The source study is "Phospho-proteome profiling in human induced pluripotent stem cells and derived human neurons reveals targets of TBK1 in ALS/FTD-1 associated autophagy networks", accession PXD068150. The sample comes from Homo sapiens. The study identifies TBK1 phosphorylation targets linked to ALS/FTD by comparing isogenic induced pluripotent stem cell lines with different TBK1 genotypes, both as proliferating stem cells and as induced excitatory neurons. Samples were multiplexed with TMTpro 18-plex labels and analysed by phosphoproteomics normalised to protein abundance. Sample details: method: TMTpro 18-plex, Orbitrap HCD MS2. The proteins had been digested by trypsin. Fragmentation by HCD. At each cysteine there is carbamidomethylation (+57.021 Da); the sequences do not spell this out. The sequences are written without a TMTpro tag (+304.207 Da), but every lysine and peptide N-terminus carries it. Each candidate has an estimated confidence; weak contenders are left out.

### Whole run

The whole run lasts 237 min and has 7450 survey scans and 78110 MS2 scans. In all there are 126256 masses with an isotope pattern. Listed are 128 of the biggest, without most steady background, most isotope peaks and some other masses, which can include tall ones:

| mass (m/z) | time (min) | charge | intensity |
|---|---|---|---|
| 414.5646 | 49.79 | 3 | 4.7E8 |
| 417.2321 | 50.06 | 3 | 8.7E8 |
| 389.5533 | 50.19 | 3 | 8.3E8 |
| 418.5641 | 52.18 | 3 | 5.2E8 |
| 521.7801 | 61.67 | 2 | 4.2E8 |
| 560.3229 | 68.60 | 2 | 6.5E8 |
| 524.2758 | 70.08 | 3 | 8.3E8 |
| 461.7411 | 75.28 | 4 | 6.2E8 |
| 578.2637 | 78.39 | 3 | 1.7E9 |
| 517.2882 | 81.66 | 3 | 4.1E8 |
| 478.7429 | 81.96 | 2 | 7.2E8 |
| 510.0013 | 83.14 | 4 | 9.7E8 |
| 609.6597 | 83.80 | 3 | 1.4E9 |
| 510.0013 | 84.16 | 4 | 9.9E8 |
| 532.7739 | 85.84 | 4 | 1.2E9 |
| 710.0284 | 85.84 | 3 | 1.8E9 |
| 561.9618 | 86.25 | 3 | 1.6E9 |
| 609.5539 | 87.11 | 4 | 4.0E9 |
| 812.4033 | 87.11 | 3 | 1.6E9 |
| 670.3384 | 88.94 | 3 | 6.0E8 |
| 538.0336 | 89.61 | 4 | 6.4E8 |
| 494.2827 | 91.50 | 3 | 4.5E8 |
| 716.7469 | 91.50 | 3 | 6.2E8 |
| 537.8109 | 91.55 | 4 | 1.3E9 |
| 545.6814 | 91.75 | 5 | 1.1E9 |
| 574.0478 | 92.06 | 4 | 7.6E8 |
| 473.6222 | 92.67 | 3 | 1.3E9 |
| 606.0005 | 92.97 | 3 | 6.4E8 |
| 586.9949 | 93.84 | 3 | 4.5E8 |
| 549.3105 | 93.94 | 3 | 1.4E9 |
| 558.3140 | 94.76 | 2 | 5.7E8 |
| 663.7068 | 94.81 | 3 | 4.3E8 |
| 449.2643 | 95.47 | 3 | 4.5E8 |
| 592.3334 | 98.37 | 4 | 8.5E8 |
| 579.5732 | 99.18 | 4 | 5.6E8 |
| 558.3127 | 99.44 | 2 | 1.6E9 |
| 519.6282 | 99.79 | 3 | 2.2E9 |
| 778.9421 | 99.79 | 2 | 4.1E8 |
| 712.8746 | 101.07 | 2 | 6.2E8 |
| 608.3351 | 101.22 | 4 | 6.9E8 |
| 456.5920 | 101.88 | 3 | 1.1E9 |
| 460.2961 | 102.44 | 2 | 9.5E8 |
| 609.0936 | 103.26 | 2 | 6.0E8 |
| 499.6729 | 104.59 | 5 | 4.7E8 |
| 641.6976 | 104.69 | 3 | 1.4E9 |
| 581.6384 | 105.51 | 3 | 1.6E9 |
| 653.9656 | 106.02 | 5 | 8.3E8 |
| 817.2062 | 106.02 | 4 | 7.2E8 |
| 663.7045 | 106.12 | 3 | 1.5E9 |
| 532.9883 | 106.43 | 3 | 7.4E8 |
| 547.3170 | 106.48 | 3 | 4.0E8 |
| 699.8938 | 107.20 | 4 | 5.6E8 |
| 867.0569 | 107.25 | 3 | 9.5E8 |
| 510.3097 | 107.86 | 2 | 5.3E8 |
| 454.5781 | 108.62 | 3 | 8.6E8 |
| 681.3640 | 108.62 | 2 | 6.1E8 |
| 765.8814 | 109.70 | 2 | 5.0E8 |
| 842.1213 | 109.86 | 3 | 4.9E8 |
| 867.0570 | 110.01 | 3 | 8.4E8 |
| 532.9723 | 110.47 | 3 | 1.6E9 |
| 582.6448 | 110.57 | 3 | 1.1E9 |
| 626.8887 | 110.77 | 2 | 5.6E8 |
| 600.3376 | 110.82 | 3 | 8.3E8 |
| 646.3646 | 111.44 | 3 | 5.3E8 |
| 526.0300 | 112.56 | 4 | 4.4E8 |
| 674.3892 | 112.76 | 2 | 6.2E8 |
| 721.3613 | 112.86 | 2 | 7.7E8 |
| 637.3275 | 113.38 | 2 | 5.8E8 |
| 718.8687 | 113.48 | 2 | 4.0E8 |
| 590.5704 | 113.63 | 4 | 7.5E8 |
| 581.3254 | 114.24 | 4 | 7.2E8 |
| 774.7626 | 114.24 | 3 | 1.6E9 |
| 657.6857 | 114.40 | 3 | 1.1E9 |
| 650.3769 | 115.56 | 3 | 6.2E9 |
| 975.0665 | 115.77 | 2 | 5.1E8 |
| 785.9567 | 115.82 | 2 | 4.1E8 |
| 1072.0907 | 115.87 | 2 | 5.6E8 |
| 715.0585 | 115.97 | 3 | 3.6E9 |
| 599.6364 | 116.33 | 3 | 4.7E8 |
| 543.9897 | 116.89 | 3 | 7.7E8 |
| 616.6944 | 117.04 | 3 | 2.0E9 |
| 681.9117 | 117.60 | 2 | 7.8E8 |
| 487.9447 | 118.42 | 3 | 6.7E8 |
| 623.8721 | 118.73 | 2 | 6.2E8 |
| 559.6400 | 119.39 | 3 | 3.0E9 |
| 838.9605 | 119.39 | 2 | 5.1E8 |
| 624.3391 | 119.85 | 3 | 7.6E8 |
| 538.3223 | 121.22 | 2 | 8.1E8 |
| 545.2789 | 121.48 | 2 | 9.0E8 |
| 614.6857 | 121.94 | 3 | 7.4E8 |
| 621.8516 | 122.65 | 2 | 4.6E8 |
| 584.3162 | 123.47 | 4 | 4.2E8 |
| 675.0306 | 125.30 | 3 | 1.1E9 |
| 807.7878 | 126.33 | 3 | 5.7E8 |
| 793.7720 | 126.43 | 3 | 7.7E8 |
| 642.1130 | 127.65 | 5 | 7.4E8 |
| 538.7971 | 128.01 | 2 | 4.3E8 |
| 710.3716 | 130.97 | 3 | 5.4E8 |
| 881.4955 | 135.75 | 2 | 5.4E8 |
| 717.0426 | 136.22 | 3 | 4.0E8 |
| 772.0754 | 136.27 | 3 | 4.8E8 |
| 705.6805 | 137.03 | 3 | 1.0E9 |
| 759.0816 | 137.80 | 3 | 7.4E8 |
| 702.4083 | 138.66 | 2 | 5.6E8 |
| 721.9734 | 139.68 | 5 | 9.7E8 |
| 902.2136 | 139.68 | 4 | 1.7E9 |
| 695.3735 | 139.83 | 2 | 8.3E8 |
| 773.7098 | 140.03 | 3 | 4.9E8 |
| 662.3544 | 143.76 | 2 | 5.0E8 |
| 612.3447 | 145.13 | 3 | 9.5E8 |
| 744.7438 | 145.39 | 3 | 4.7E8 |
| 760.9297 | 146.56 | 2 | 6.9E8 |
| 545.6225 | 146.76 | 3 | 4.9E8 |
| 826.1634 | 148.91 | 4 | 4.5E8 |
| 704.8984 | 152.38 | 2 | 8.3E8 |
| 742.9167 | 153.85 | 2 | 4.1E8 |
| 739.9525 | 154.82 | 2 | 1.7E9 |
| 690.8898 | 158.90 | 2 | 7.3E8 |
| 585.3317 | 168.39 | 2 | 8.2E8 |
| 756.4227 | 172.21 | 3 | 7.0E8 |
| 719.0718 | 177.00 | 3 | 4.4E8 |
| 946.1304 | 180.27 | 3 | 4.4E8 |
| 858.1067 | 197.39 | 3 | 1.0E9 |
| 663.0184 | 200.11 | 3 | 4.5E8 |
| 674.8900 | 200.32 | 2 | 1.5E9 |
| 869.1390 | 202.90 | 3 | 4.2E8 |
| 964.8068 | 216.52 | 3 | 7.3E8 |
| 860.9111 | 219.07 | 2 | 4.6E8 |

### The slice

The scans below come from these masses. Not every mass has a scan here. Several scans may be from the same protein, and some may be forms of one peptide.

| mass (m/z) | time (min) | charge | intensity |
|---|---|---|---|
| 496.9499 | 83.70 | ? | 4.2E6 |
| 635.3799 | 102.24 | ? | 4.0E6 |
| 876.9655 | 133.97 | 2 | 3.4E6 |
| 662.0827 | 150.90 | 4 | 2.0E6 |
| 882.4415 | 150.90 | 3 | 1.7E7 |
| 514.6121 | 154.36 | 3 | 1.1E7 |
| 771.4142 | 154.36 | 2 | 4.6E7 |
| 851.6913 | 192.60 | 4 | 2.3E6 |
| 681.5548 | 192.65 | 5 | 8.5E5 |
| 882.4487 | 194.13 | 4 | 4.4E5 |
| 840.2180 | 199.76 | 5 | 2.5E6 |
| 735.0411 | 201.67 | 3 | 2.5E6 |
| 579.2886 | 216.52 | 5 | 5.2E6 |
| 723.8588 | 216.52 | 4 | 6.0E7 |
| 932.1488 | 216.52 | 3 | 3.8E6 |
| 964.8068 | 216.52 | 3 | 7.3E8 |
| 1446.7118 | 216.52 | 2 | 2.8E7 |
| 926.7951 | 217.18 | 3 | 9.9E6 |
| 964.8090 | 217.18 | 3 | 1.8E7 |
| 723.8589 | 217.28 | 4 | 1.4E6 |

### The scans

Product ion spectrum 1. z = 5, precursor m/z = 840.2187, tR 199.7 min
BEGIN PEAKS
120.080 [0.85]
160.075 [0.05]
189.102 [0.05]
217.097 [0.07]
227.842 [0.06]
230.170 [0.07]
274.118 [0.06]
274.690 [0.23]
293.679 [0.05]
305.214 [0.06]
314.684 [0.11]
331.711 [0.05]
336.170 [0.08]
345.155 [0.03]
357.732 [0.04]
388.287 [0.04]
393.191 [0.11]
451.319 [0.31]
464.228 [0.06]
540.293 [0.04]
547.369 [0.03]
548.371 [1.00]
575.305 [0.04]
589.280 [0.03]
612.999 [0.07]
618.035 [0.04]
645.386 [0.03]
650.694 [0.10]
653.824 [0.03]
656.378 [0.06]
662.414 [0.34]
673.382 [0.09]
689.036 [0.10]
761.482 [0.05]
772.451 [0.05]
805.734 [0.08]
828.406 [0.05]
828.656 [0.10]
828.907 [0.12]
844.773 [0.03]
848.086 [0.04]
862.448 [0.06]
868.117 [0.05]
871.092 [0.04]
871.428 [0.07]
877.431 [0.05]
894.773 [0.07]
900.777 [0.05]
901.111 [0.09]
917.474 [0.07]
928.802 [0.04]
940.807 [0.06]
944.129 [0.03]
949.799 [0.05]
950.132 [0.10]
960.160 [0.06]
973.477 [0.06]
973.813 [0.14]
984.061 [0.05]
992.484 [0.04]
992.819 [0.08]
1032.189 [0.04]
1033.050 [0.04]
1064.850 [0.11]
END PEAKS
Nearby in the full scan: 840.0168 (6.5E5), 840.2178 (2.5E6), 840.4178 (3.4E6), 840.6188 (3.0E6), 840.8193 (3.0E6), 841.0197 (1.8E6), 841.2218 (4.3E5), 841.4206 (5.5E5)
Suggested sequence: ARLS(ph)YSDKNLIDSM(ox)DQS(ph)AFAGFSFVNPK
Chance of being right: 30%
Other possibilities: ARLS(ph)YSDKNLIDSM(ox)DQSAFAGFS(ph)FVNPK (30%); ARLS(ph)YSDKNLIDS(ph)M(ox)DQSAFAGFSFVNPK (20%)
Source protein: Protein kinase C delta type (PRKCD, Q05655), if the peptide is right
Fragment annotation (top candidate):
- y2, 548.371
- F immonium, 120.080
- y3, 662.414
- y1, 451.319
- y2^2, 274.690
- b12^3, 689.036
- b11^3, 650.694
- b10^3, 612.999
- tag ion, 305.214
- b9^2, 862.448
- y3^2, 331.711
- y4, 761.482
- b12-H3PO4^2, 984.061
- y12^2, 828.406
- b12^2, 1033.050
- b4-H3PO4^2, 357.732
- b7-H3PO4^2, 540.293
- b9^3, 575.305
- b16^3, 848.086
- y3-NH3, 645.386
- b7^2, 589.280

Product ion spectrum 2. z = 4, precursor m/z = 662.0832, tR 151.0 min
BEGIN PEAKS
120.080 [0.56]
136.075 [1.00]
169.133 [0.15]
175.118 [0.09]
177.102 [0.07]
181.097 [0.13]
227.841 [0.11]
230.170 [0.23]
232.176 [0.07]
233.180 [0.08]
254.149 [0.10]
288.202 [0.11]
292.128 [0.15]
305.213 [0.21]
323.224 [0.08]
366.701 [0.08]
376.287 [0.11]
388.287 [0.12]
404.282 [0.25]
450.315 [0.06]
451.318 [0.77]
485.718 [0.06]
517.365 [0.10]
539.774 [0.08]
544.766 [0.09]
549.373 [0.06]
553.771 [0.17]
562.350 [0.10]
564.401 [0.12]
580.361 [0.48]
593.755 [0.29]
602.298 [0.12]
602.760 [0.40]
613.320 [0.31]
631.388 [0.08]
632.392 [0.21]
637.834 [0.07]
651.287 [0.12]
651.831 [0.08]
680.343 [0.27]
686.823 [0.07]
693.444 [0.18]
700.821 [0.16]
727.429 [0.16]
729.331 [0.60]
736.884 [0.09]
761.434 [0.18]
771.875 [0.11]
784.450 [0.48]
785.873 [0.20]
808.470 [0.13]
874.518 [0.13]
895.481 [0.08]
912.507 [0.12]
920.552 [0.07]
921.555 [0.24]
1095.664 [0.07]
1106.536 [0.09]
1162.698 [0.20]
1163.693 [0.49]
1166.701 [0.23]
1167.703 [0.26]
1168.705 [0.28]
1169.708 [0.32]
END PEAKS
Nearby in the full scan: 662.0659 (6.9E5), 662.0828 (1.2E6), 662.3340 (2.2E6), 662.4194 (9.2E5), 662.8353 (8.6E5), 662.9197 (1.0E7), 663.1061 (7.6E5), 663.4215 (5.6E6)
Suggested sequence: RSDS(ph)ASSEPVGIYQGFEK
Chance of being right: 65%
Other possibilities: RS(ph)DSASSEPVGIYQGFEK (20%); RSDSAS(ph)SEPVGIYQGFEK (5%); RSDSASS(ph)EPVGIYQGFEK (5%)
Source protein: Protein kinase C delta type (PRKCD, Q05655)
Fragment annotation (top candidate):
- Y immonium, 136.075
- y1, 451.318
- b11^2, 729.331
- F immonium, 120.080
- y4, 784.450
- y2, 580.361
- b8^2, 602.760
- b8-H2O^2, 593.755
- b11-H3PO4^2, 680.343
- tag ion, 305.213
- b12^2, 785.873
- b8-H3PO4^2, 553.771
- y3, 727.429
- b10^2, 700.821
- internal YQ, 292.128
- y5, 912.507
- b9-H3PO4^2, 602.298
- b9^2, 651.287
- internal PVG, 254.149
- y2-H2O, 562.350
- b8-H3PO4, 1106.536
- b12-H3PO4^2, 736.884
- b10-H3PO4^2, 651.831
- y5-NH3, 895.481
- b4-H3PO4^2, 366.701
- b6-H2O^2, 485.718

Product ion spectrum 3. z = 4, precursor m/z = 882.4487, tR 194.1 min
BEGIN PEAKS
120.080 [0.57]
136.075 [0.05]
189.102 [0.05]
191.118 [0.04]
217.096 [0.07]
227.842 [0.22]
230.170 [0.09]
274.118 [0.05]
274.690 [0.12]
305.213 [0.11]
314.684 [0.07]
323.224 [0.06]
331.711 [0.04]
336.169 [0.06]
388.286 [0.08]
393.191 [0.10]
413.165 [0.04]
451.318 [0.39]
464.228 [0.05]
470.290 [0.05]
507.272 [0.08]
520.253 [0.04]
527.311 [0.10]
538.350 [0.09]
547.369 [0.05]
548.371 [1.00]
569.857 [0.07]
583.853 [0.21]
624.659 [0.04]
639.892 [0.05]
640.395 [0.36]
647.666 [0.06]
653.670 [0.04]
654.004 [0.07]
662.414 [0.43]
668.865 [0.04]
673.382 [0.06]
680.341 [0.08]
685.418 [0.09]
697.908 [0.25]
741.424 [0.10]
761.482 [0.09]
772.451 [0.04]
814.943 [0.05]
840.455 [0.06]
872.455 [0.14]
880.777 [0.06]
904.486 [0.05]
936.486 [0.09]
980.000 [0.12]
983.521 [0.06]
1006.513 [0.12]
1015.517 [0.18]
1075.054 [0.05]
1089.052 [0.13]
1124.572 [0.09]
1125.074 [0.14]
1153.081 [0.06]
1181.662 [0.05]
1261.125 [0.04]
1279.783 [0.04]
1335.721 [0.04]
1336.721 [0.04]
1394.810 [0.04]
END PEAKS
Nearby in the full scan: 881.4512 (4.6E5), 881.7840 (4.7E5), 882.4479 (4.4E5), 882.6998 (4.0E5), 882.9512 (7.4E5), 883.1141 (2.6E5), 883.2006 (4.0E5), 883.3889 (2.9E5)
Suggested sequence: SDKNLIDSM(ox)DQSAFAGFS(ph)FVNPK
Chance of being right: 99%
Other possibilities: none
Source protein: Protein kinase C delta type (PRKCD, Q05655)
Fragment annotation:
- y2, 548.371
- F immonium, 120.080
- y3, 662.414
- y1, 451.318
- b6^2, 640.395
- b7^2, 697.908
- b5^2, 583.853
- b13^2, 1015.517
- b10^2, 872.455
- b15^2 M+1, 1125.074
- b14^2, 1089.052
- y2^2, 274.690
- b13-H2O^2, 1006.513
- b12^2, 980.000
- tag ion, 305.213
- b4^2, 527.311
- b8^2, 741.424
- y4, 761.482
- b15^2, 1124.572
- b11^2, 936.486
- b2, 507.272
- b16^2, 1153.081
- b9^2, 814.943
- b3^2, 470.290
- y8-H3PO4, 1181.662
- b18-H3PO4^2, 1261.125
- b7, 1394.810
- y3^2, 331.711
- b6, 1279.783

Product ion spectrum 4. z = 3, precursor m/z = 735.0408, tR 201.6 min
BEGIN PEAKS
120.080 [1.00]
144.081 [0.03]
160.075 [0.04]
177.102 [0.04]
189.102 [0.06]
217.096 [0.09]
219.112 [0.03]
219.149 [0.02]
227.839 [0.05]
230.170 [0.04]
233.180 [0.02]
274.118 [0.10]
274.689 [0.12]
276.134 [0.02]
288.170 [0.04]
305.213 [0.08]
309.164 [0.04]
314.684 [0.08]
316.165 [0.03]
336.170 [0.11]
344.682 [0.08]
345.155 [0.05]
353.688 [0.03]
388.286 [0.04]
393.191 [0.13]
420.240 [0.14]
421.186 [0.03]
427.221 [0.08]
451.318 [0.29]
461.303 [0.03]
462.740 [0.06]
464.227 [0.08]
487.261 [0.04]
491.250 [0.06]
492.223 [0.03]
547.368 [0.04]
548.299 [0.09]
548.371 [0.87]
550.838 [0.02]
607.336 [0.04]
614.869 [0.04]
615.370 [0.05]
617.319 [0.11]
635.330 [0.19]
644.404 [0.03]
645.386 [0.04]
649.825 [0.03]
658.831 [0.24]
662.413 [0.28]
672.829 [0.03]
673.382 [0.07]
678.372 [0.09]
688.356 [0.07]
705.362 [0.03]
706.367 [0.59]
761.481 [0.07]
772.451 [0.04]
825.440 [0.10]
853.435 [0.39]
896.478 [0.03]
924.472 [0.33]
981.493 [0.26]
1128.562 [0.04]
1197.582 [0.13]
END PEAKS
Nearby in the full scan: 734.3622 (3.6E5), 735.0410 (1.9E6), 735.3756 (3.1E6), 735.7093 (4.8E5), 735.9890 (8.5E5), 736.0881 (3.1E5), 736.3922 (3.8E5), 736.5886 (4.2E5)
Relative to scan 3, this peptide measures about 1323.67 Da lighter. The peaks in common include scan 3's y1, y2, y2^2, y3 and y4.
Suggested sequence: DQSAFAGFS(ph)FVNPK
Chance of being right: 99%
Other possibilities: none
Source protein: Protein kinase C delta type (PRKCD, Q05655)
Fragment annotation:
- F immonium, 120.080
- y2, 548.371
- b4, 706.367
- b5, 853.435
- b6, 924.472
- y1, 451.318
- y3, 662.413
- b7, 981.493
- b3, 635.330
- b1, 420.240
- b9-H3PO4, 1197.582
- y2^2, 274.689
- b3-H2O, 617.319
- a5, 825.440
- a4, 678.372
- b2, 548.299
- tag ion, 305.213
- y4, 761.481
- b4-H2O, 688.356
- b8, 1128.562
- a3, 607.336
- y3-NH3, 645.386
- y3-H2O, 644.404
- internal AF, 219.112
- a6, 896.478
- internal FAG, 276.134

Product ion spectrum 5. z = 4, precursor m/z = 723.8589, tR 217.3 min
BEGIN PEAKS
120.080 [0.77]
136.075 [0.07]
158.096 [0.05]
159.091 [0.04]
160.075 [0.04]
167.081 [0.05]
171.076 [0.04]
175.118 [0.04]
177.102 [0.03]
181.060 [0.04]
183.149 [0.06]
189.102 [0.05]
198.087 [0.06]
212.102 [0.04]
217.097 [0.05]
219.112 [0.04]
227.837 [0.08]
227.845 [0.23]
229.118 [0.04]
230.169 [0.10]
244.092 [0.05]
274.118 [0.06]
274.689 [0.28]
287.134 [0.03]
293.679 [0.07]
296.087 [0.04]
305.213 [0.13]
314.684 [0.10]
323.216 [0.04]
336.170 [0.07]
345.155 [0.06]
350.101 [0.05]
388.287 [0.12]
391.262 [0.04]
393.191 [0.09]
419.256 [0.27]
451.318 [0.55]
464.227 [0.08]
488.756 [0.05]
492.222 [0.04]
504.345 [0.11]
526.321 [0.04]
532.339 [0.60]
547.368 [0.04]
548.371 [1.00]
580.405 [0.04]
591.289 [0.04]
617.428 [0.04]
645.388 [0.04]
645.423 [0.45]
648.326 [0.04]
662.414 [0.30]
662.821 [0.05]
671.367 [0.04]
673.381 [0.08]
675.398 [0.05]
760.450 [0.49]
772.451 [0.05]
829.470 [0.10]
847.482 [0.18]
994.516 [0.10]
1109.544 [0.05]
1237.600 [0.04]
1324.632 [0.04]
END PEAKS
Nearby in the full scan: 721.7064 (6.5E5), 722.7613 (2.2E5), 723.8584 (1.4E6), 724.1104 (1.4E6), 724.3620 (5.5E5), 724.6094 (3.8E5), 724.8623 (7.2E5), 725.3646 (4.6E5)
Compared with scan 3, this peptide measures about 634.36 Da lighter. Shared peaks include that scan's y1, y2, y2^2 and y3. Shifted by that mass: scan 3's b6 to 645.423 (b3 here), b7 to 760.450 (b4 here).
Suggested sequence: NLIDSM(ox)DQSAFAGFS(ph)FVNPK
Chance of being right: 98%
Other possibilities: none
Source protein: Protein kinase C delta type (PRKCD, Q05655)
Fragment annotation:
- y2, 548.371
- F immonium, 120.080
- b2, 532.339
- y1, 451.318
- b4, 760.450
- b3, 645.423
- y3, 662.414
- y2^2, 274.689
- b1, 419.256
- b5, 847.482
- tag ion, 305.213
- a2, 504.345
- b5-H2O, 829.470
- b6, 994.516
- internal DSM(ox), 350.101
- internal DQ, 244.092
- b7, 1109.544
- b8, 1237.600
- y3-NH3, 645.388
- internal AF, 219.112
- a3, 617.428
- b9, 1324.632
- a1, 391.262
- internal ID, 229.118
- internal NP, 212.102
- internal QSA, 287.134

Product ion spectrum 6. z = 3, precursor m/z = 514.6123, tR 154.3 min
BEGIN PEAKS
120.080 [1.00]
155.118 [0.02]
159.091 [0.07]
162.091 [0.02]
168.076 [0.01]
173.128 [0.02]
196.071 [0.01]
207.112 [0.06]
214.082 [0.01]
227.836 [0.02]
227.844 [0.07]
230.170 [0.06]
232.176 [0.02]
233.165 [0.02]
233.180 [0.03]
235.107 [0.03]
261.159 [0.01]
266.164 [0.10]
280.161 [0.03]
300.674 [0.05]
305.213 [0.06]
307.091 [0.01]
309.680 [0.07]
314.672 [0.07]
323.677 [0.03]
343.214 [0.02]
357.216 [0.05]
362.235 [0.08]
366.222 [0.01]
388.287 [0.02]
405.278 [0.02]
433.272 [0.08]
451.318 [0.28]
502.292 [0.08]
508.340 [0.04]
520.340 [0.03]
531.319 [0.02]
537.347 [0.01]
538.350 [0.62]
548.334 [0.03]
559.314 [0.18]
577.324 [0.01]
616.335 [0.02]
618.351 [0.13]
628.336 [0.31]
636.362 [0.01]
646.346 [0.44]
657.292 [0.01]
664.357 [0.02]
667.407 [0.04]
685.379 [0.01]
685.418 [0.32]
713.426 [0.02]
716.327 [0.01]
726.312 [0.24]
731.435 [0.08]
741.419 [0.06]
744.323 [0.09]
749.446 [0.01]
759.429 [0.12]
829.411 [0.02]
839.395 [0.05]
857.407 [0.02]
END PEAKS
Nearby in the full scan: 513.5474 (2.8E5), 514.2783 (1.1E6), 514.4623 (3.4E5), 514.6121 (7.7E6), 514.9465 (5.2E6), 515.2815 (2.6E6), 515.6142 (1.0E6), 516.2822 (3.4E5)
Suggested sequence: GAS(ph)GSIFSK
Chance of being right: 99%
Other possibilities: none
Source protein: Serine/threonine-protein kinase MARK2 (MARK2, Q7KZI7)
Fragment annotation:
- F immonium, 120.080
- y2, 538.350
- b5-H3PO4, 646.346
- y3, 685.418
- y1, 451.318
- b5-H2O, 726.312
- b4-H3PO4, 559.314
- b6-H3PO4, 759.429
- b5, 744.323
- b1, 362.235
- b2, 433.272
- b3-H3PO4, 502.292
- tag ion, 305.213
- internal FS-CO, 207.112
- b6-H2O, 839.395
- y3-H2O, 667.407
- internal FS, 235.107
- y2-H2O, 520.340
- internal IF-CO, 233.165
- a6, 829.411
- a2, 405.278
- y3^2, 343.214
- b6, 857.407
- a5, 716.327
- internal IF, 261.159
- b4, 657.292

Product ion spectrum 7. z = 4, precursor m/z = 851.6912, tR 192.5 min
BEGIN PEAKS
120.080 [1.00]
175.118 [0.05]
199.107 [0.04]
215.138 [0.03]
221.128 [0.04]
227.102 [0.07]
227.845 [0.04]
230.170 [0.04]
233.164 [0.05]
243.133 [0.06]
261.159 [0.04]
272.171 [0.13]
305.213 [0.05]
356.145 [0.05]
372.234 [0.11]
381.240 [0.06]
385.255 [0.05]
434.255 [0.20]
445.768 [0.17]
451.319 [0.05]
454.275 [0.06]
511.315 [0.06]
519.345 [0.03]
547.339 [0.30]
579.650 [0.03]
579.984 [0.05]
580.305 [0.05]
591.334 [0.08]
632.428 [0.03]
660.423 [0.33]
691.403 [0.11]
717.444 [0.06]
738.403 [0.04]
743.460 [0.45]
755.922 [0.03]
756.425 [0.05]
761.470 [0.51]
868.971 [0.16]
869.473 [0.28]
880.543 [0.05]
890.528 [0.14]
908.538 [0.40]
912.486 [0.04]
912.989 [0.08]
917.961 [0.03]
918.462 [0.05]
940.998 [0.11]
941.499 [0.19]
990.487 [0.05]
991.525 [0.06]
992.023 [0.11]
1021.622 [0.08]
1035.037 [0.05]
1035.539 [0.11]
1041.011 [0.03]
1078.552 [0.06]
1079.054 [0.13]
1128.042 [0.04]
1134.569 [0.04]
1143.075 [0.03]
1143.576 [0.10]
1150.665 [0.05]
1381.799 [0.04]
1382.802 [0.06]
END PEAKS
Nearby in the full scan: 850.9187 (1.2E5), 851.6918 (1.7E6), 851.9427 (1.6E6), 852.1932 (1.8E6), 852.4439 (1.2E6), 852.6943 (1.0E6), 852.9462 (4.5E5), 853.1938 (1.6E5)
Suggested sequence: ELLTFLESSTGSPEEPNKFHS(ph)LPR
Chance of being right: 99%
Other possibilities: none
Source protein: FH2 domain-containing protein 1 (FHDC1, Q9C0D6)
Fragment annotation:
- F immonium, 120.080
- b4, 761.470
- b4-H2O, 743.460
- b5, 908.538
- b3, 660.423
- b2, 547.339
- y12-H3PO4^2 M+1, 869.473
- b1, 434.255
- y14-H3PO4^2 M+1, 941.499
- y12-H3PO4^2, 868.971
- b5-H2O, 890.528
- y2, 272.171
- y17-H3PO4^2 M+1, 1079.054
- y16-H3PO4^2 M+1, 1035.539
- y14-H3PO4^2, 940.998
- y15-H3PO4^2 M+1, 992.023
- y9-H3PO4^2, 691.403
- b6, 1021.622
- y5-H3PO4, 591.334
- y13-H3PO4^2 M+1, 912.989
- internal PE, 227.102
- y15-H3PO4^2, 991.525
- internal LE, 243.133
- y9-H3PO4 M+1, 1382.802
- y17-H3PO4^2, 1078.552
- y4-H3PO4, 454.275
- y12^2 M+1, 918.462
- y10-H3PO4^2 M+1, 756.425
- y1, 175.118
- b7, 1150.665
- tag ion, 305.213
- y16-H3PO4^2, 1035.037
- y3, 385.255
- internal FL-CO, 233.164
- internal PEE, 356.145
- a5, 880.543
- y9-H3PO4, 1381.799
- y13-H3PO4^2, 912.486
- internal PE-CO, 199.107
- internal FL, 261.159
- y6-H3PO4, 738.403
- a2, 519.345
- y18-H3PO4^2, 1143.075
- y12^2, 917.961
- y10-H3PO4^2, 755.922
- a3, 632.428
- internal LT, 215.138

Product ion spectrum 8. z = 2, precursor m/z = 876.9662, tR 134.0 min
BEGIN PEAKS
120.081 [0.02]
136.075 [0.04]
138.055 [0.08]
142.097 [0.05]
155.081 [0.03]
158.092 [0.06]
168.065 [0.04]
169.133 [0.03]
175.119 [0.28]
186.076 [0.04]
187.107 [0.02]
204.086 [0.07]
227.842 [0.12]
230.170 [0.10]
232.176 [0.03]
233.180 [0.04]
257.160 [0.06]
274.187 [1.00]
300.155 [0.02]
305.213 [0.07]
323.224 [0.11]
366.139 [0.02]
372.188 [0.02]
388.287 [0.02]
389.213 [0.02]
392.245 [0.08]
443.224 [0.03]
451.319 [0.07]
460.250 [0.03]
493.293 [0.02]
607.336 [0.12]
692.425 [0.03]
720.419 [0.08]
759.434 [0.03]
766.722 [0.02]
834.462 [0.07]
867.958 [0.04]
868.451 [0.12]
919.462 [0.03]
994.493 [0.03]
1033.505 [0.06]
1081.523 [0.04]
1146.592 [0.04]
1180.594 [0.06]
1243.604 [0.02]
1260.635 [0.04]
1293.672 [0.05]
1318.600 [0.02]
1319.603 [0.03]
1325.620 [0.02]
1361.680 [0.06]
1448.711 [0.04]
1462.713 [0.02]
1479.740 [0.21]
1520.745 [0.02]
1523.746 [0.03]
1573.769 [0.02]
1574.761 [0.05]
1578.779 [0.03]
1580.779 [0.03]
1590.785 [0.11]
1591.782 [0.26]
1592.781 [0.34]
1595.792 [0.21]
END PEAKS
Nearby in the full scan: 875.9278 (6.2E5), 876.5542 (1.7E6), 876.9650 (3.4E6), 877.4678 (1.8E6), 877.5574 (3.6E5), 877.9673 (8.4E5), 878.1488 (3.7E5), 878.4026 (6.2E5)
Suggested sequence: STNLNCSVIADVR
Chance of being right: 99%
Other possibilities: none
Source protein: Large ribosomal subunit protein mL53 (MRPL53, Q96EL3)
Fragment annotation:
- y2, 274.187
- y1, 175.119
- b11, 1479.740
- b3, 607.336
- prec-NH3^2, 868.451
- b1, 392.245
- b4, 720.419
- tag ion, 305.213
- b5, 834.462
- y2-NH3, 257.160
- b8, 1180.594
- y1-NH3, 158.092
- y12, 1361.680
- y9, 1033.505
- b9, 1293.672
- b7, 1081.523
- y10, 1146.592
- y11, 1260.635
- prec-H2O^2, 867.958
- y4, 460.250
- y7, 759.434
- y4-NH3, 443.224
- y8, 919.462
- b6, 994.493
- a4, 692.425
- b11-NH3, 1462.713
- internal IAD, 300.155
- b2, 493.293
- y3-NH3, 372.188
- internal SV, 187.107
- y3, 389.213
- y11-NH3, 1243.604

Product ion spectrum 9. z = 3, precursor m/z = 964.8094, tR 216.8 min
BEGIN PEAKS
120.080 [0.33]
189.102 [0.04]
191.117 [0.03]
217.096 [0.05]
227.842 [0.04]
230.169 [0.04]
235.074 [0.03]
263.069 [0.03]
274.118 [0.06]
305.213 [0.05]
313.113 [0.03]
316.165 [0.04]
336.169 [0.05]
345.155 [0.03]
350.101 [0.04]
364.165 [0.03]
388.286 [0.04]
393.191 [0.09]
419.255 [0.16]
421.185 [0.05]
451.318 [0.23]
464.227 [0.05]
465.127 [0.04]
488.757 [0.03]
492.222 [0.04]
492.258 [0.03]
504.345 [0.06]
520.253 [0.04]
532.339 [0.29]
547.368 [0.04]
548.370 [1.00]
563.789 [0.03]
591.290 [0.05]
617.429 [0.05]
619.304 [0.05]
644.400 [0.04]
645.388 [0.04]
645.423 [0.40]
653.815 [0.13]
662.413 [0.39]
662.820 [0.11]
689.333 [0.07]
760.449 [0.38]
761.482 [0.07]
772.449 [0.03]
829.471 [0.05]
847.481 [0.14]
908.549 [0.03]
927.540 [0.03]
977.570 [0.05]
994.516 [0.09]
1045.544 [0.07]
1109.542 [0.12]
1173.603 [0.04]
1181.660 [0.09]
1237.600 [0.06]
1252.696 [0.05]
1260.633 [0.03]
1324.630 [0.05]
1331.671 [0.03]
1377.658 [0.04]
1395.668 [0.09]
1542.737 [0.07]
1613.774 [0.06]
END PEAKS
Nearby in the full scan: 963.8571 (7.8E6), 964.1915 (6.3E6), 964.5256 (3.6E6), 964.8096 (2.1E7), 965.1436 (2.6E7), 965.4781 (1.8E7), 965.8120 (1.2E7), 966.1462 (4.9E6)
The same neutral mass as scan 5, in a different charge state. Shared peaks include that scan's b5, b6, b7, b8, b9, y1, y2 and y3.
Suggested sequence: NLIDSM(ox)DQSAFAGFS(ph)FVNPK
Chance of being right: 99%
Other possibilities: none
Source protein: Protein kinase C delta type (PRKCD, Q05655)
Fragment annotation:
- y2, 548.370
- b3, 645.423
- y3, 662.413
- b4, 760.449
- F immonium, 120.080
- b2, 532.339
- y1, 451.318
- b1, 419.255
- b5, 847.481
- b7, 1109.542
- b6, 994.516
- b10, 1395.668
- y8-H3PO4, 1181.660
- y4, 761.482
- b7-CH4SO, 1045.544
- b11, 1542.737
- a2, 504.345
- b8, 1237.600
- b12, 1613.774
- b9, 1324.630
- tag ion, 305.213
- a3, 617.429
- y9-H3PO4, 1252.696
- y6-H3PO4, 977.570
- b5-H2O, 829.471
- y3-H2O, 644.400
- internal DSM(ox)D, 465.127
- internal DSM(ox), 350.101
- b10-H2O, 1377.658
- y3-NH3, 645.388
- b8-CH4SO, 1173.603
- b10-CH4SO, 1331.671
- internal SM(ox), 235.074
- internal M(ox)D, 263.069
- y5, 908.549
- b9-CH4SO, 1260.633

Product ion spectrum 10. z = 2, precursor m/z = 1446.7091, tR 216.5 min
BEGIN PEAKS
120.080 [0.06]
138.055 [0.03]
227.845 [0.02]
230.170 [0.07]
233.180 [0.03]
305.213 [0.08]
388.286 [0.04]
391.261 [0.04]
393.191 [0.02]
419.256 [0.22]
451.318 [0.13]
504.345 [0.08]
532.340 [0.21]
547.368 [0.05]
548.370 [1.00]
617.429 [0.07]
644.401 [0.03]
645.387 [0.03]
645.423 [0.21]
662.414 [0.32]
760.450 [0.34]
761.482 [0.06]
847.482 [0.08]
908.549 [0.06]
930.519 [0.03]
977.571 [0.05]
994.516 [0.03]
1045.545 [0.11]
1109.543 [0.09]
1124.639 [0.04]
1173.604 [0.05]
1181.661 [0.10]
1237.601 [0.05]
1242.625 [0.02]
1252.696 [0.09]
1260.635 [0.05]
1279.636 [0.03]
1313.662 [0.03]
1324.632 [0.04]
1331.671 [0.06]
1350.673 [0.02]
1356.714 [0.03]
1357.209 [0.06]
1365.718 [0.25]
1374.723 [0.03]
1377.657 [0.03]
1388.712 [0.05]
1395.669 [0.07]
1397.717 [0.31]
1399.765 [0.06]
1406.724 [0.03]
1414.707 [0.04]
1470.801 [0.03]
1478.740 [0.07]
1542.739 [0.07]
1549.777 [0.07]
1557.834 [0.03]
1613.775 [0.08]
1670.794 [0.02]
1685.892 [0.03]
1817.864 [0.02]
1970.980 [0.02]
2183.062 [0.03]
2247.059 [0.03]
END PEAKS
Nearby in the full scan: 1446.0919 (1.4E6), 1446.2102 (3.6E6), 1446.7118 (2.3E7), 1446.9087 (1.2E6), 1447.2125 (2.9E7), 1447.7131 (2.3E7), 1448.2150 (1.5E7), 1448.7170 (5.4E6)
Same neutral mass as scan 9, in a different charge state and at about the same time. Shared peaks include scan 9's b10, b11, b12, y1, y2, y3, y4 and y5.
Suggested sequence: NLIDSM(ox)DQSAFAGFS(ph)FVNPK
Chance of being right: 99%
Other possibilities: none
Source protein: Protein kinase C delta type (PRKCD, Q05655)
Fragment annotation:
- y2, 548.370
- b4, 760.450
- y3, 662.414
- prec-H3PO4^2, 1397.717
- b1, 419.256
- b2, 532.340
- b3, 645.423
- y1, 451.318
- b7-CH4SO, 1045.545
- y8-H3PO4, 1181.661
- b7, 1109.543
- y9-H3PO4, 1252.696
- tag ion, 305.213
- a2, 504.345
- b5, 847.482
- b12, 1613.775
- b11, 1542.739
- b11-CH4SO, 1478.740
- b12-CH4SO, 1549.777
- a3, 617.429
- b10, 1395.669
- y5, 908.549
- F immonium, 120.080
- y10-H3PO4, 1399.765
- b10-CH4SO, 1331.671
- y4, 761.482
- b8-CH4SO, 1173.604
- b8, 1237.601
- b9-CH4SO, 1260.635
- y6-H3PO4, 977.571
- b9, 1324.632
- y7-H3PO4, 1124.639
- prec-CH4SO^2, 1414.707
- a1, 391.261
- y3-NH3, 645.387
- y11-H3PO4, 1470.801
- y3-H2O, 644.401
- b6-CH4SO, 930.519
- y13-H3PO4, 1685.892
- b6, 994.516
- b18-H3PO4, 2247.059
- y12-H3PO4, 1557.834
- b10-H2O, 1377.657
- y8, 1279.636
- b13, 1670.794
- b14, 1817.864
- y9, 1350.673

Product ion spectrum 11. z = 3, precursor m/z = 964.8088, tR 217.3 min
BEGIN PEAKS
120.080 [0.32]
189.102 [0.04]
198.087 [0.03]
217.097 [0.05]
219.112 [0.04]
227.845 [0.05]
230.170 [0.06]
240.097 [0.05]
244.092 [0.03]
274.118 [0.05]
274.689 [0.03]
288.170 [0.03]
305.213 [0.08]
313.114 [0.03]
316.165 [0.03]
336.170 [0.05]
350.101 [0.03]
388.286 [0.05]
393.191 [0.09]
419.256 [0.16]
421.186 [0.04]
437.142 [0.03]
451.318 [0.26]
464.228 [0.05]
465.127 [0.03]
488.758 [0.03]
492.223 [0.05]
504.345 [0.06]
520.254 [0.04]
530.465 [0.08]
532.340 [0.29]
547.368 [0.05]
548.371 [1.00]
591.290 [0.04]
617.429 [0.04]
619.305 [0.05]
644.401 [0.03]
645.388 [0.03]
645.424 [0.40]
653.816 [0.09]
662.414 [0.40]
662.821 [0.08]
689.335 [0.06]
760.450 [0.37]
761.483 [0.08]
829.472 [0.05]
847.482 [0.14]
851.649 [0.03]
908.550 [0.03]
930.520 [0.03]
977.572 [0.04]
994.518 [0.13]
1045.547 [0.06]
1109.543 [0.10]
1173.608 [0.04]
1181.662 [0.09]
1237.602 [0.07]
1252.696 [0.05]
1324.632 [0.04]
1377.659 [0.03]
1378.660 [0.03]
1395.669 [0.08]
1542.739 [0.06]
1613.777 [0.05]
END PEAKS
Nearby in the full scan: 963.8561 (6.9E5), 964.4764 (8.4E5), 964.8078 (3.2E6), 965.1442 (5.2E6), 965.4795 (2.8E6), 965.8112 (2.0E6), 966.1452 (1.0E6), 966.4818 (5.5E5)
Same neutral mass as scan 10, in a different charge state. The peaks in common include that scan's b10, b11, b12, y1, y2, y3, y4 and y5.
Suggested sequence: NLIDSM(ox)DQSAFAGFS(ph)FVNPK
Chance of being right: 99%
Other possibilities: none
Source protein: Protein kinase C delta type (PRKCD, Q05655)
Fragment annotation:
- y2, 548.371
- y3, 662.414
- b3, 645.424
- b4, 760.450
- F immonium, 120.080
- b2, 532.340
- y1, 451.318
- b1, 419.256
- b5, 847.482
- b6, 994.518
- b7, 1109.543
- y8-H3PO4, 1181.662
- y4, 761.483
- tag ion, 305.213
- b10, 1395.669
- b8, 1237.602
- a2, 504.345
- b11, 1542.739
- b7-CH4SO, 1045.547
- b12, 1613.777
- b5-H2O, 829.472
- y9-H3PO4, 1252.696
- y6-H3PO4, 977.572
- a3, 617.429
- b9, 1324.632
- b8-CH4SO, 1173.608
- internal AF, 219.112
- internal DQ, 244.092
- y3-NH3, 645.388
- b6-CH4SO, 930.520
- b10-H2O M+1, 1378.660
- y3-H2O, 644.401
- internal DSM(ox), 350.101
- y5, 908.550
- y2^2, 274.689
- internal DSM(ox)D, 465.127
- b10-H2O, 1377.659

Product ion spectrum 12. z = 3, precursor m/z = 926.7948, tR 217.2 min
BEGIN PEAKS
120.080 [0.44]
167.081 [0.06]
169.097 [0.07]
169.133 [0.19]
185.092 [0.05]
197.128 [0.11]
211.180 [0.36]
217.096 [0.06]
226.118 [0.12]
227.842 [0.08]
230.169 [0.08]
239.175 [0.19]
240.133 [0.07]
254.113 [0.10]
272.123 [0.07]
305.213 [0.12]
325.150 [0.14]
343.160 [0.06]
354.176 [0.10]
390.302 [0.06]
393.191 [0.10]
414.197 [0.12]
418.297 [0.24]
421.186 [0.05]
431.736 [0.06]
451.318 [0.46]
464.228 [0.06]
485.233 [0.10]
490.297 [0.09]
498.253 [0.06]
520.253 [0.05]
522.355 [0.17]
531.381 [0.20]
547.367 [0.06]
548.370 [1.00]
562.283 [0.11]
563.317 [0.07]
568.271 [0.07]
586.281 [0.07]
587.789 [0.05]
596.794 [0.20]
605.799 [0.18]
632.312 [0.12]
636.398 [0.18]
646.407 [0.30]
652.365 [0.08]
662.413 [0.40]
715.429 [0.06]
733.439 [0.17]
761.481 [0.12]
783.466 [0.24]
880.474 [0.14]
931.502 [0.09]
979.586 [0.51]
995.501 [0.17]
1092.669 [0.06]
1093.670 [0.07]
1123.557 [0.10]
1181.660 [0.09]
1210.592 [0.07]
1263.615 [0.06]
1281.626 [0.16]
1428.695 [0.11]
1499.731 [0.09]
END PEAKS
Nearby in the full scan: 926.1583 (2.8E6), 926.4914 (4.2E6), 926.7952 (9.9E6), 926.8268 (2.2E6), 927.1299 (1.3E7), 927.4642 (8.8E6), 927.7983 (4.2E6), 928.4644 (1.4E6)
Compared with scan 10, the neutral mass is about 114.04 Da lighter. Recurring here: scan 10's y1, y2, y3 and y4. Moved by the same mass: scan 10's b2 to 418.297 (b1 here), b3 to 531.381 (b2 here), b4 to 646.407 (b3 here), b5 to 733.439 (b4 here), b6 to 880.474 (b5 here).
Suggested sequence: LIDSM(ox)DQSAFAGFS(ph)FVNPK
Chance of being right: 99%
Other possibilities: none
Source protein: Protein kinase C delta type (PRKCD, Q05655)
Fragment annotation:
- y2, 548.370
- y1, 451.318
- F immonium, 120.080
- y3, 662.413
- b3, 646.407
- b1, 418.297
- b2, 531.381
- b6, 995.501
- b4, 733.439
- b9, 1281.626
- b5, 880.474
- y4, 761.481
- tag ion, 305.213
- b10, 1428.695
- b7, 1123.557
- b6-CH4SO, 931.502
- y8-H3PO4, 1181.660
- b11, 1499.731
- b8, 1210.592
- b4-H2O, 715.429
- a1, 390.302
- b9-H2O, 1263.615

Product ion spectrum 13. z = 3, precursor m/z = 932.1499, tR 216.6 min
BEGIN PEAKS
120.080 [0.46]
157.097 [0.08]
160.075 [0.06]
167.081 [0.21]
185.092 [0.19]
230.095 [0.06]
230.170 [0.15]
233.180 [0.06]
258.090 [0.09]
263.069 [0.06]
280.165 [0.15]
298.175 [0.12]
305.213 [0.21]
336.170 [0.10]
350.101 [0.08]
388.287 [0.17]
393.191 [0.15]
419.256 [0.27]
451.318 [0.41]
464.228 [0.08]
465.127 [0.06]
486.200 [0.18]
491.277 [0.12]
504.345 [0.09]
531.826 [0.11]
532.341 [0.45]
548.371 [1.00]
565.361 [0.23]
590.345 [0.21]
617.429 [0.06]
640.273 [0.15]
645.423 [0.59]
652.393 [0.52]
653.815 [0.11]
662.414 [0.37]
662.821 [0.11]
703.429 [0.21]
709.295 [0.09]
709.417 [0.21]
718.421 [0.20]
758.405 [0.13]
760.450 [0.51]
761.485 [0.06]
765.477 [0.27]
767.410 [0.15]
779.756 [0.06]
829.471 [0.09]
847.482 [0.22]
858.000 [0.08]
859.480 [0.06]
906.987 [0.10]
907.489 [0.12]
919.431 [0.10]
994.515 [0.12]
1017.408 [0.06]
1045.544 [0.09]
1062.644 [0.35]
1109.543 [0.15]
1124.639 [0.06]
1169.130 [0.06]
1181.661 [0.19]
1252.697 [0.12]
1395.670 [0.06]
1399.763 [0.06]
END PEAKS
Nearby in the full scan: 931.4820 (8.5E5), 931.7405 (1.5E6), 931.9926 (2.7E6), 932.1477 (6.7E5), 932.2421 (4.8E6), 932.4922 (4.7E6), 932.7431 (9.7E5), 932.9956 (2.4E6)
Relative to scan 10, this peptide measures about 97.98 Da lighter. The peaks in common include scan 10's b5, b6, b7, b10, y1, y2, y3 and y4. Shifted by that mass: scan 10's y8 to 1181.661, y9 to 1252.697.
Suggested sequence: NLIDSM(ox)DQSAFAGFS(-h2o)FVNPK
Chance of being right: 85%
Other possibilities: none
Source protein: Protein kinase C delta type (PRKCD, Q05655)
Fragment annotation:
- y2, 548.371
- b3, 645.423
- b4, 760.450
- F immonium, 120.080
- b2, 532.341
- y1, 451.318
- y3, 662.414
- b1, 419.256
- b5, 847.482
- tag ion, 305.213
- y8, 1181.661
- b7, 1109.543
- b6, 994.515
- y9, 1252.697
- b7-CH4SO, 1045.544
- a2, 504.345
- b5-H2O, 829.471
- internal DSM(ox), 350.101
- a3, 617.429
- internal DSM(ox)D, 465.127
- y4, 761.485
- y10, 1399.763
- internal M(ox)D, 263.069
- y7, 1124.639
- b10, 1395.670

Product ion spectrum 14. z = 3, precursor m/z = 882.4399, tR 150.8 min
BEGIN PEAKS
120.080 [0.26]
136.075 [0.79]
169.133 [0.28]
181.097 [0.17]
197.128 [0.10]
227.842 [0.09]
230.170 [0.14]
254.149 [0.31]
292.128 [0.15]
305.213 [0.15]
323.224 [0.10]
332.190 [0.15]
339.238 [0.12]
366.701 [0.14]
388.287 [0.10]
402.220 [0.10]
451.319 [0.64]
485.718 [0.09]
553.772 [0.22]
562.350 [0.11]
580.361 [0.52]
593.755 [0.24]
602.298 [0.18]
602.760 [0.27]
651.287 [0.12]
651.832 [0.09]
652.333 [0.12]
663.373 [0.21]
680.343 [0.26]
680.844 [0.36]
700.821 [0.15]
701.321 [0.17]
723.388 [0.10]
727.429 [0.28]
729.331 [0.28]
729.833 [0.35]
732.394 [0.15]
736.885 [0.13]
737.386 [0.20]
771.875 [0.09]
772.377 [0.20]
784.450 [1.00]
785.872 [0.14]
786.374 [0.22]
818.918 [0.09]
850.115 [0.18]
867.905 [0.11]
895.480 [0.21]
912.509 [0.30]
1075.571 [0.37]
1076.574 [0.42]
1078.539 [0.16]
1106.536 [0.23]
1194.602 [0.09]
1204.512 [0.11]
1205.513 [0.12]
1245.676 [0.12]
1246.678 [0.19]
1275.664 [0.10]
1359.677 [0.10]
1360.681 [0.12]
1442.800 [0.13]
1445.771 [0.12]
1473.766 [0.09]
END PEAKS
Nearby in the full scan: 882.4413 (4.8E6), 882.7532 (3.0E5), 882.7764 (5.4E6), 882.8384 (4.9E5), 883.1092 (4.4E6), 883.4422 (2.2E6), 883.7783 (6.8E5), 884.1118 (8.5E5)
Suggested sequence: RSDS(ph)ASSEPVGIYQGFEK
Chance of being right: 98%
Other possibilities: none
Source protein: Protein kinase C delta type (PRKCD, Q05655)
Fragment annotation:
- y4, 784.450
- Y immonium, 136.075
- y1, 451.319
- y2, 580.361
- y6 M+1, 1076.574
- y6, 1075.571
- b11-H3PO4^2 M+1, 680.844
- b11^2 M+1, 729.833
- internal PVG, 254.149
- y5, 912.509
- b11^2, 729.331
- y3, 727.429
- internal PV-CO, 169.133
- b8^2, 602.760
- F immonium, 120.080
- b11-H3PO4^2, 680.343
- b8-H2O^2, 593.755
- b8-H3PO4, 1106.536
- b8-H3PO4^2, 553.772
- b12^2 M+1, 786.374
- y5-NH3, 895.480
- b3, 663.373
- b12-H3PO4^2 M+1, 737.386
- b9-H3PO4^2, 602.298
- b10^2 M+1, 701.321
- internal YQ, 292.128
- tag ion, 305.213
- b10^2, 700.821
- b4-H3PO4, 732.394
- b3^2, 332.190
- b12^2, 785.872
- b4-H3PO4^2, 366.701
- b12-H3PO4^2, 736.885
- b9^2, 651.287
- b11-H3PO4 M+1, 1360.681
- b8 M+1, 1205.513
- y8, 1245.676
- b10-H3PO4^2 M+1, 652.333
- b8, 1204.512
- y2-H2O, 562.350
- internal PV, 197.128
- b11-H3PO4, 1359.677
- b5-H3PO4^2, 402.220
- b6-H2O^2, 485.718
- b10-H3PO4^2, 651.832

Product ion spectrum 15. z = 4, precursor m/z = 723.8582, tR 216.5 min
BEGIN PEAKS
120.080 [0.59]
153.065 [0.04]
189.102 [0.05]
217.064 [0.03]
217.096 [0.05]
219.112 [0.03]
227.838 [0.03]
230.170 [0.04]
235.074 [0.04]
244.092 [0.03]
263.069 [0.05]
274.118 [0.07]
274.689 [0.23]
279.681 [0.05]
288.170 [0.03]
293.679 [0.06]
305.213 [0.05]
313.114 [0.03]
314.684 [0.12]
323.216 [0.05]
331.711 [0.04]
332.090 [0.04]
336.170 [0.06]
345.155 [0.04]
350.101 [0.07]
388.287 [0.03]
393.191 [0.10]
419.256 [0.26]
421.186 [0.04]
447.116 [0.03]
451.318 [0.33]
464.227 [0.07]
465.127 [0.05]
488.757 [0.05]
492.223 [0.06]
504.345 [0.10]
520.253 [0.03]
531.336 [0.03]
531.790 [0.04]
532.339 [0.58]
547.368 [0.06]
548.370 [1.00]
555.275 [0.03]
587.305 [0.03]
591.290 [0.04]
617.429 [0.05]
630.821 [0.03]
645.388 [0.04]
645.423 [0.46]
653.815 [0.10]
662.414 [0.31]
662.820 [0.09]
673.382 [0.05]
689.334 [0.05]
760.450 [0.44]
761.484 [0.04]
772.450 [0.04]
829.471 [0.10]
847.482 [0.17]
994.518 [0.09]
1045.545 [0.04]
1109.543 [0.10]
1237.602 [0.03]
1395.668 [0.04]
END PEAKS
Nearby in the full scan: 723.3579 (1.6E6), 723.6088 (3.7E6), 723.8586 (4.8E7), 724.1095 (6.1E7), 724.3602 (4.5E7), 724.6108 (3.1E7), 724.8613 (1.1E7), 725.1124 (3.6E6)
The same neutral mass as scan 10, in a different charge state and at about the same time. The peaks in common include that scan's b6, b7, b8, b10, y1, y2, y3 and y4.
Suggested sequence: NLIDSM(ox)DQSAFAGFS(ph)FVNPK
Chance of being right: 65%
Other possibilities: NLIDSM(ox)DQS(ph)AFAGFSFVNPK (35%)
Source protein: Protein kinase C delta type (PRKCD, Q05655)
Fragment annotation (top candidate):
- y2, 548.370
- F immonium, 120.080
- b2, 532.339
- b3, 645.423
- b4, 760.450
- y1, 451.318
- y3, 662.414
- b1, 419.256
- y2^2, 274.689
- b5, 847.482
- b7, 1109.543
- a2, 504.345
- b5-H2O, 829.471
- b6, 994.518
- internal DSM(ox), 350.101
- a3, 617.429
- internal M(ox)D, 263.069
- tag ion, 305.213
- internal DSM(ox)D, 465.127
- b7-CH4SO, 1045.545
- internal SM(ox), 235.074
- internal DSM(ox)-H2O, 332.090
- y3-NH3, 645.388
- y4, 761.484
- y3^2, 331.711
- b10, 1395.668
- internal AF, 219.112
- b8, 1237.602
- internal DQ, 244.092
- internal SM(ox)-H2O, 217.064

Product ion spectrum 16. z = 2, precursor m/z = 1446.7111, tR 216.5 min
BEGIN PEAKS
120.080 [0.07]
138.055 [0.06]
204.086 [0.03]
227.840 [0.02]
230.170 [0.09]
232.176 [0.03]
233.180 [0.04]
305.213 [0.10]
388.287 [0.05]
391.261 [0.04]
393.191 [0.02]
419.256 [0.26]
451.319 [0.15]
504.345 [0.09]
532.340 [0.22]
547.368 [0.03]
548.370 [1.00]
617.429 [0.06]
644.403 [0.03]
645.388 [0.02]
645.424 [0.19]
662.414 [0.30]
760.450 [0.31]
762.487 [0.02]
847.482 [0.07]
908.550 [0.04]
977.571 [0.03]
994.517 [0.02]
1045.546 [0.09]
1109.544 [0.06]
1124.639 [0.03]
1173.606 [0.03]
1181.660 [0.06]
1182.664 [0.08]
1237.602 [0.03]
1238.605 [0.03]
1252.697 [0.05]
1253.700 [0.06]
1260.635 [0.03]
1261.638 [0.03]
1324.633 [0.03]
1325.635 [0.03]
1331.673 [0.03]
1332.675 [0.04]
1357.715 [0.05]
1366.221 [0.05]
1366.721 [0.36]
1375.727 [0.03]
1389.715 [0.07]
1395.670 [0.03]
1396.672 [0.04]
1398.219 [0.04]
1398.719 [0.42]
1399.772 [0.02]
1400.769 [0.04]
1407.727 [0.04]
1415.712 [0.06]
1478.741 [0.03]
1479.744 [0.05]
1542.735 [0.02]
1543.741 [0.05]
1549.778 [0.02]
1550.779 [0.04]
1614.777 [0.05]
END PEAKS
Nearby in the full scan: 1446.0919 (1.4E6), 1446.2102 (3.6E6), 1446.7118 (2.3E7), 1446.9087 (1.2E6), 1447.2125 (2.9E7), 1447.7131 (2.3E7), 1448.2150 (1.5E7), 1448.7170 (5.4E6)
The same neutral mass as scan 5, at another charge. Recurring here: that scan's b5, b6, b7, b8, b9, y1, y2 and y3.
Suggested sequence: NLIDSM(ox)DQSAFAGFS(ph)FVNPK
Chance of being right: 99%
Other possibilities: none
Source protein: Protein kinase C delta type (PRKCD, Q05655)
Fragment annotation:
- y2, 548.370
- b4, 760.450
- y3, 662.414
- b1, 419.256
- b2, 532.340
- b3, 645.424
- y1, 451.319
- tag ion, 305.213
- b7-CH4SO, 1045.546
- a2, 504.345
- y8-H3PO4 M+1, 1182.664
- F immonium, 120.080
- b5, 847.482
- a3, 617.429
- b7, 1109.544
- y8-H3PO4, 1181.660
- y9-H3PO4 M+1, 1253.700
- y9-H3PO4, 1252.697
- y10-H2O, 1479.744
- a1, 391.261
- y5, 908.550
- b10 M+1, 1396.672
- y9-H2O, 1332.675
- y11-H2O, 1550.779
- b9-CH4SO M+1, 1261.638
- b10, 1395.670
- y6-H3PO4, 977.571
- b8-CH4SO, 1173.606
- b8 M+1, 1238.605
- b9 M+1, 1325.635
- y3-H2O, 644.403
- b11-CH4SO, 1478.741
- b10-CH4SO, 1331.673
- y7-H3PO4, 1124.639
- b9, 1324.633
- b9-CH4SO, 1260.635
- b8, 1237.602
- b11, 1542.735
- b12-CH4SO, 1549.778
- y3-NH3, 645.388
- y10-H3PO4, 1399.772
- b6, 994.517

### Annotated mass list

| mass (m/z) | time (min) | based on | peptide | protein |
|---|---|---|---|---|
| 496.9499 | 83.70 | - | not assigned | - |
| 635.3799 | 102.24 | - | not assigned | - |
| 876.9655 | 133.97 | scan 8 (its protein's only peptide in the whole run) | STNLNCSVIADVR | MRPL53 (rests on one peptide) |
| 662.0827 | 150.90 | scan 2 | RSDS(ph)ASSEPVGIYQGFEK (site uncertain) | PRKCD |
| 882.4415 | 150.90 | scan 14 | RSDS(ph)ASSEPVGIYQGFEK | PRKCD |
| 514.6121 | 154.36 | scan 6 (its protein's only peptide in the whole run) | GAS(ph)GSIFSK | MARK2 (rests on one peptide) |
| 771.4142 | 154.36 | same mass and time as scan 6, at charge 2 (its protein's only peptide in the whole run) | GAS(ph)GSIFSK | MARK2 (rests on one peptide) |
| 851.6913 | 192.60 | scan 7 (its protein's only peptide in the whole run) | ELLTFLESSTGSPEEPNKFHS(ph)LPR | FHDC1 (rests on one peptide) |
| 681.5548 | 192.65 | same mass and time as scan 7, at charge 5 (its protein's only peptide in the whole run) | ELLTFLESSTGSPEEPNKFHS(ph)LPR | FHDC1 (rests on one peptide) |
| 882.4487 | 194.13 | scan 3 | SDKNLIDSM(ox)DQSAFAGFS(ph)FVNPK | PRKCD |
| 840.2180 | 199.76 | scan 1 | ARLS(ph)YSDKNLIDSM(ox)DQS(ph)AFAGFSFVNPK (only a guess) | PRKCD, if the peptide is right |
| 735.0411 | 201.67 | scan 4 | DQSAFAGFS(ph)FVNPK | PRKCD |
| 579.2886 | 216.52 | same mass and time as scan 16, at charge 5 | NLIDSM(ox)DQSAFAGFS(ph)FVNPK | PRKCD |
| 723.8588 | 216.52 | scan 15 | NLIDSM(ox)DQSAFAGFS(ph)FVNPK (site uncertain) | PRKCD |
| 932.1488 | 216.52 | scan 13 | NLIDSM(ox)DQSAFAGFS(-h2o)FVNPK | PRKCD |
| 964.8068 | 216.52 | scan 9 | NLIDSM(ox)DQSAFAGFS(ph)FVNPK | PRKCD |
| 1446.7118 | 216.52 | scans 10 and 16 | NLIDSM(ox)DQSAFAGFS(ph)FVNPK | PRKCD |
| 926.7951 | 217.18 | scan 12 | LIDSM(ox)DQSAFAGFS(ph)FVNPK | PRKCD |
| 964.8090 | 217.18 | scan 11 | NLIDSM(ox)DQSAFAGFS(ph)FVNPK | PRKCD |
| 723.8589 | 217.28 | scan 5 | NLIDSM(ox)DQSAFAGFS(ph)FVNPK | PRKCD |

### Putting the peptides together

- Scans 2, 3, 4, 5, 9, 10, 11, 12, 13, 14, 15 and 16: 5 peptides of Protein kinase C delta type (PRKCD, Q05655). These scans cover residues 301-318 and 647-669 of its 676 residues. Scan 1 may belong here too.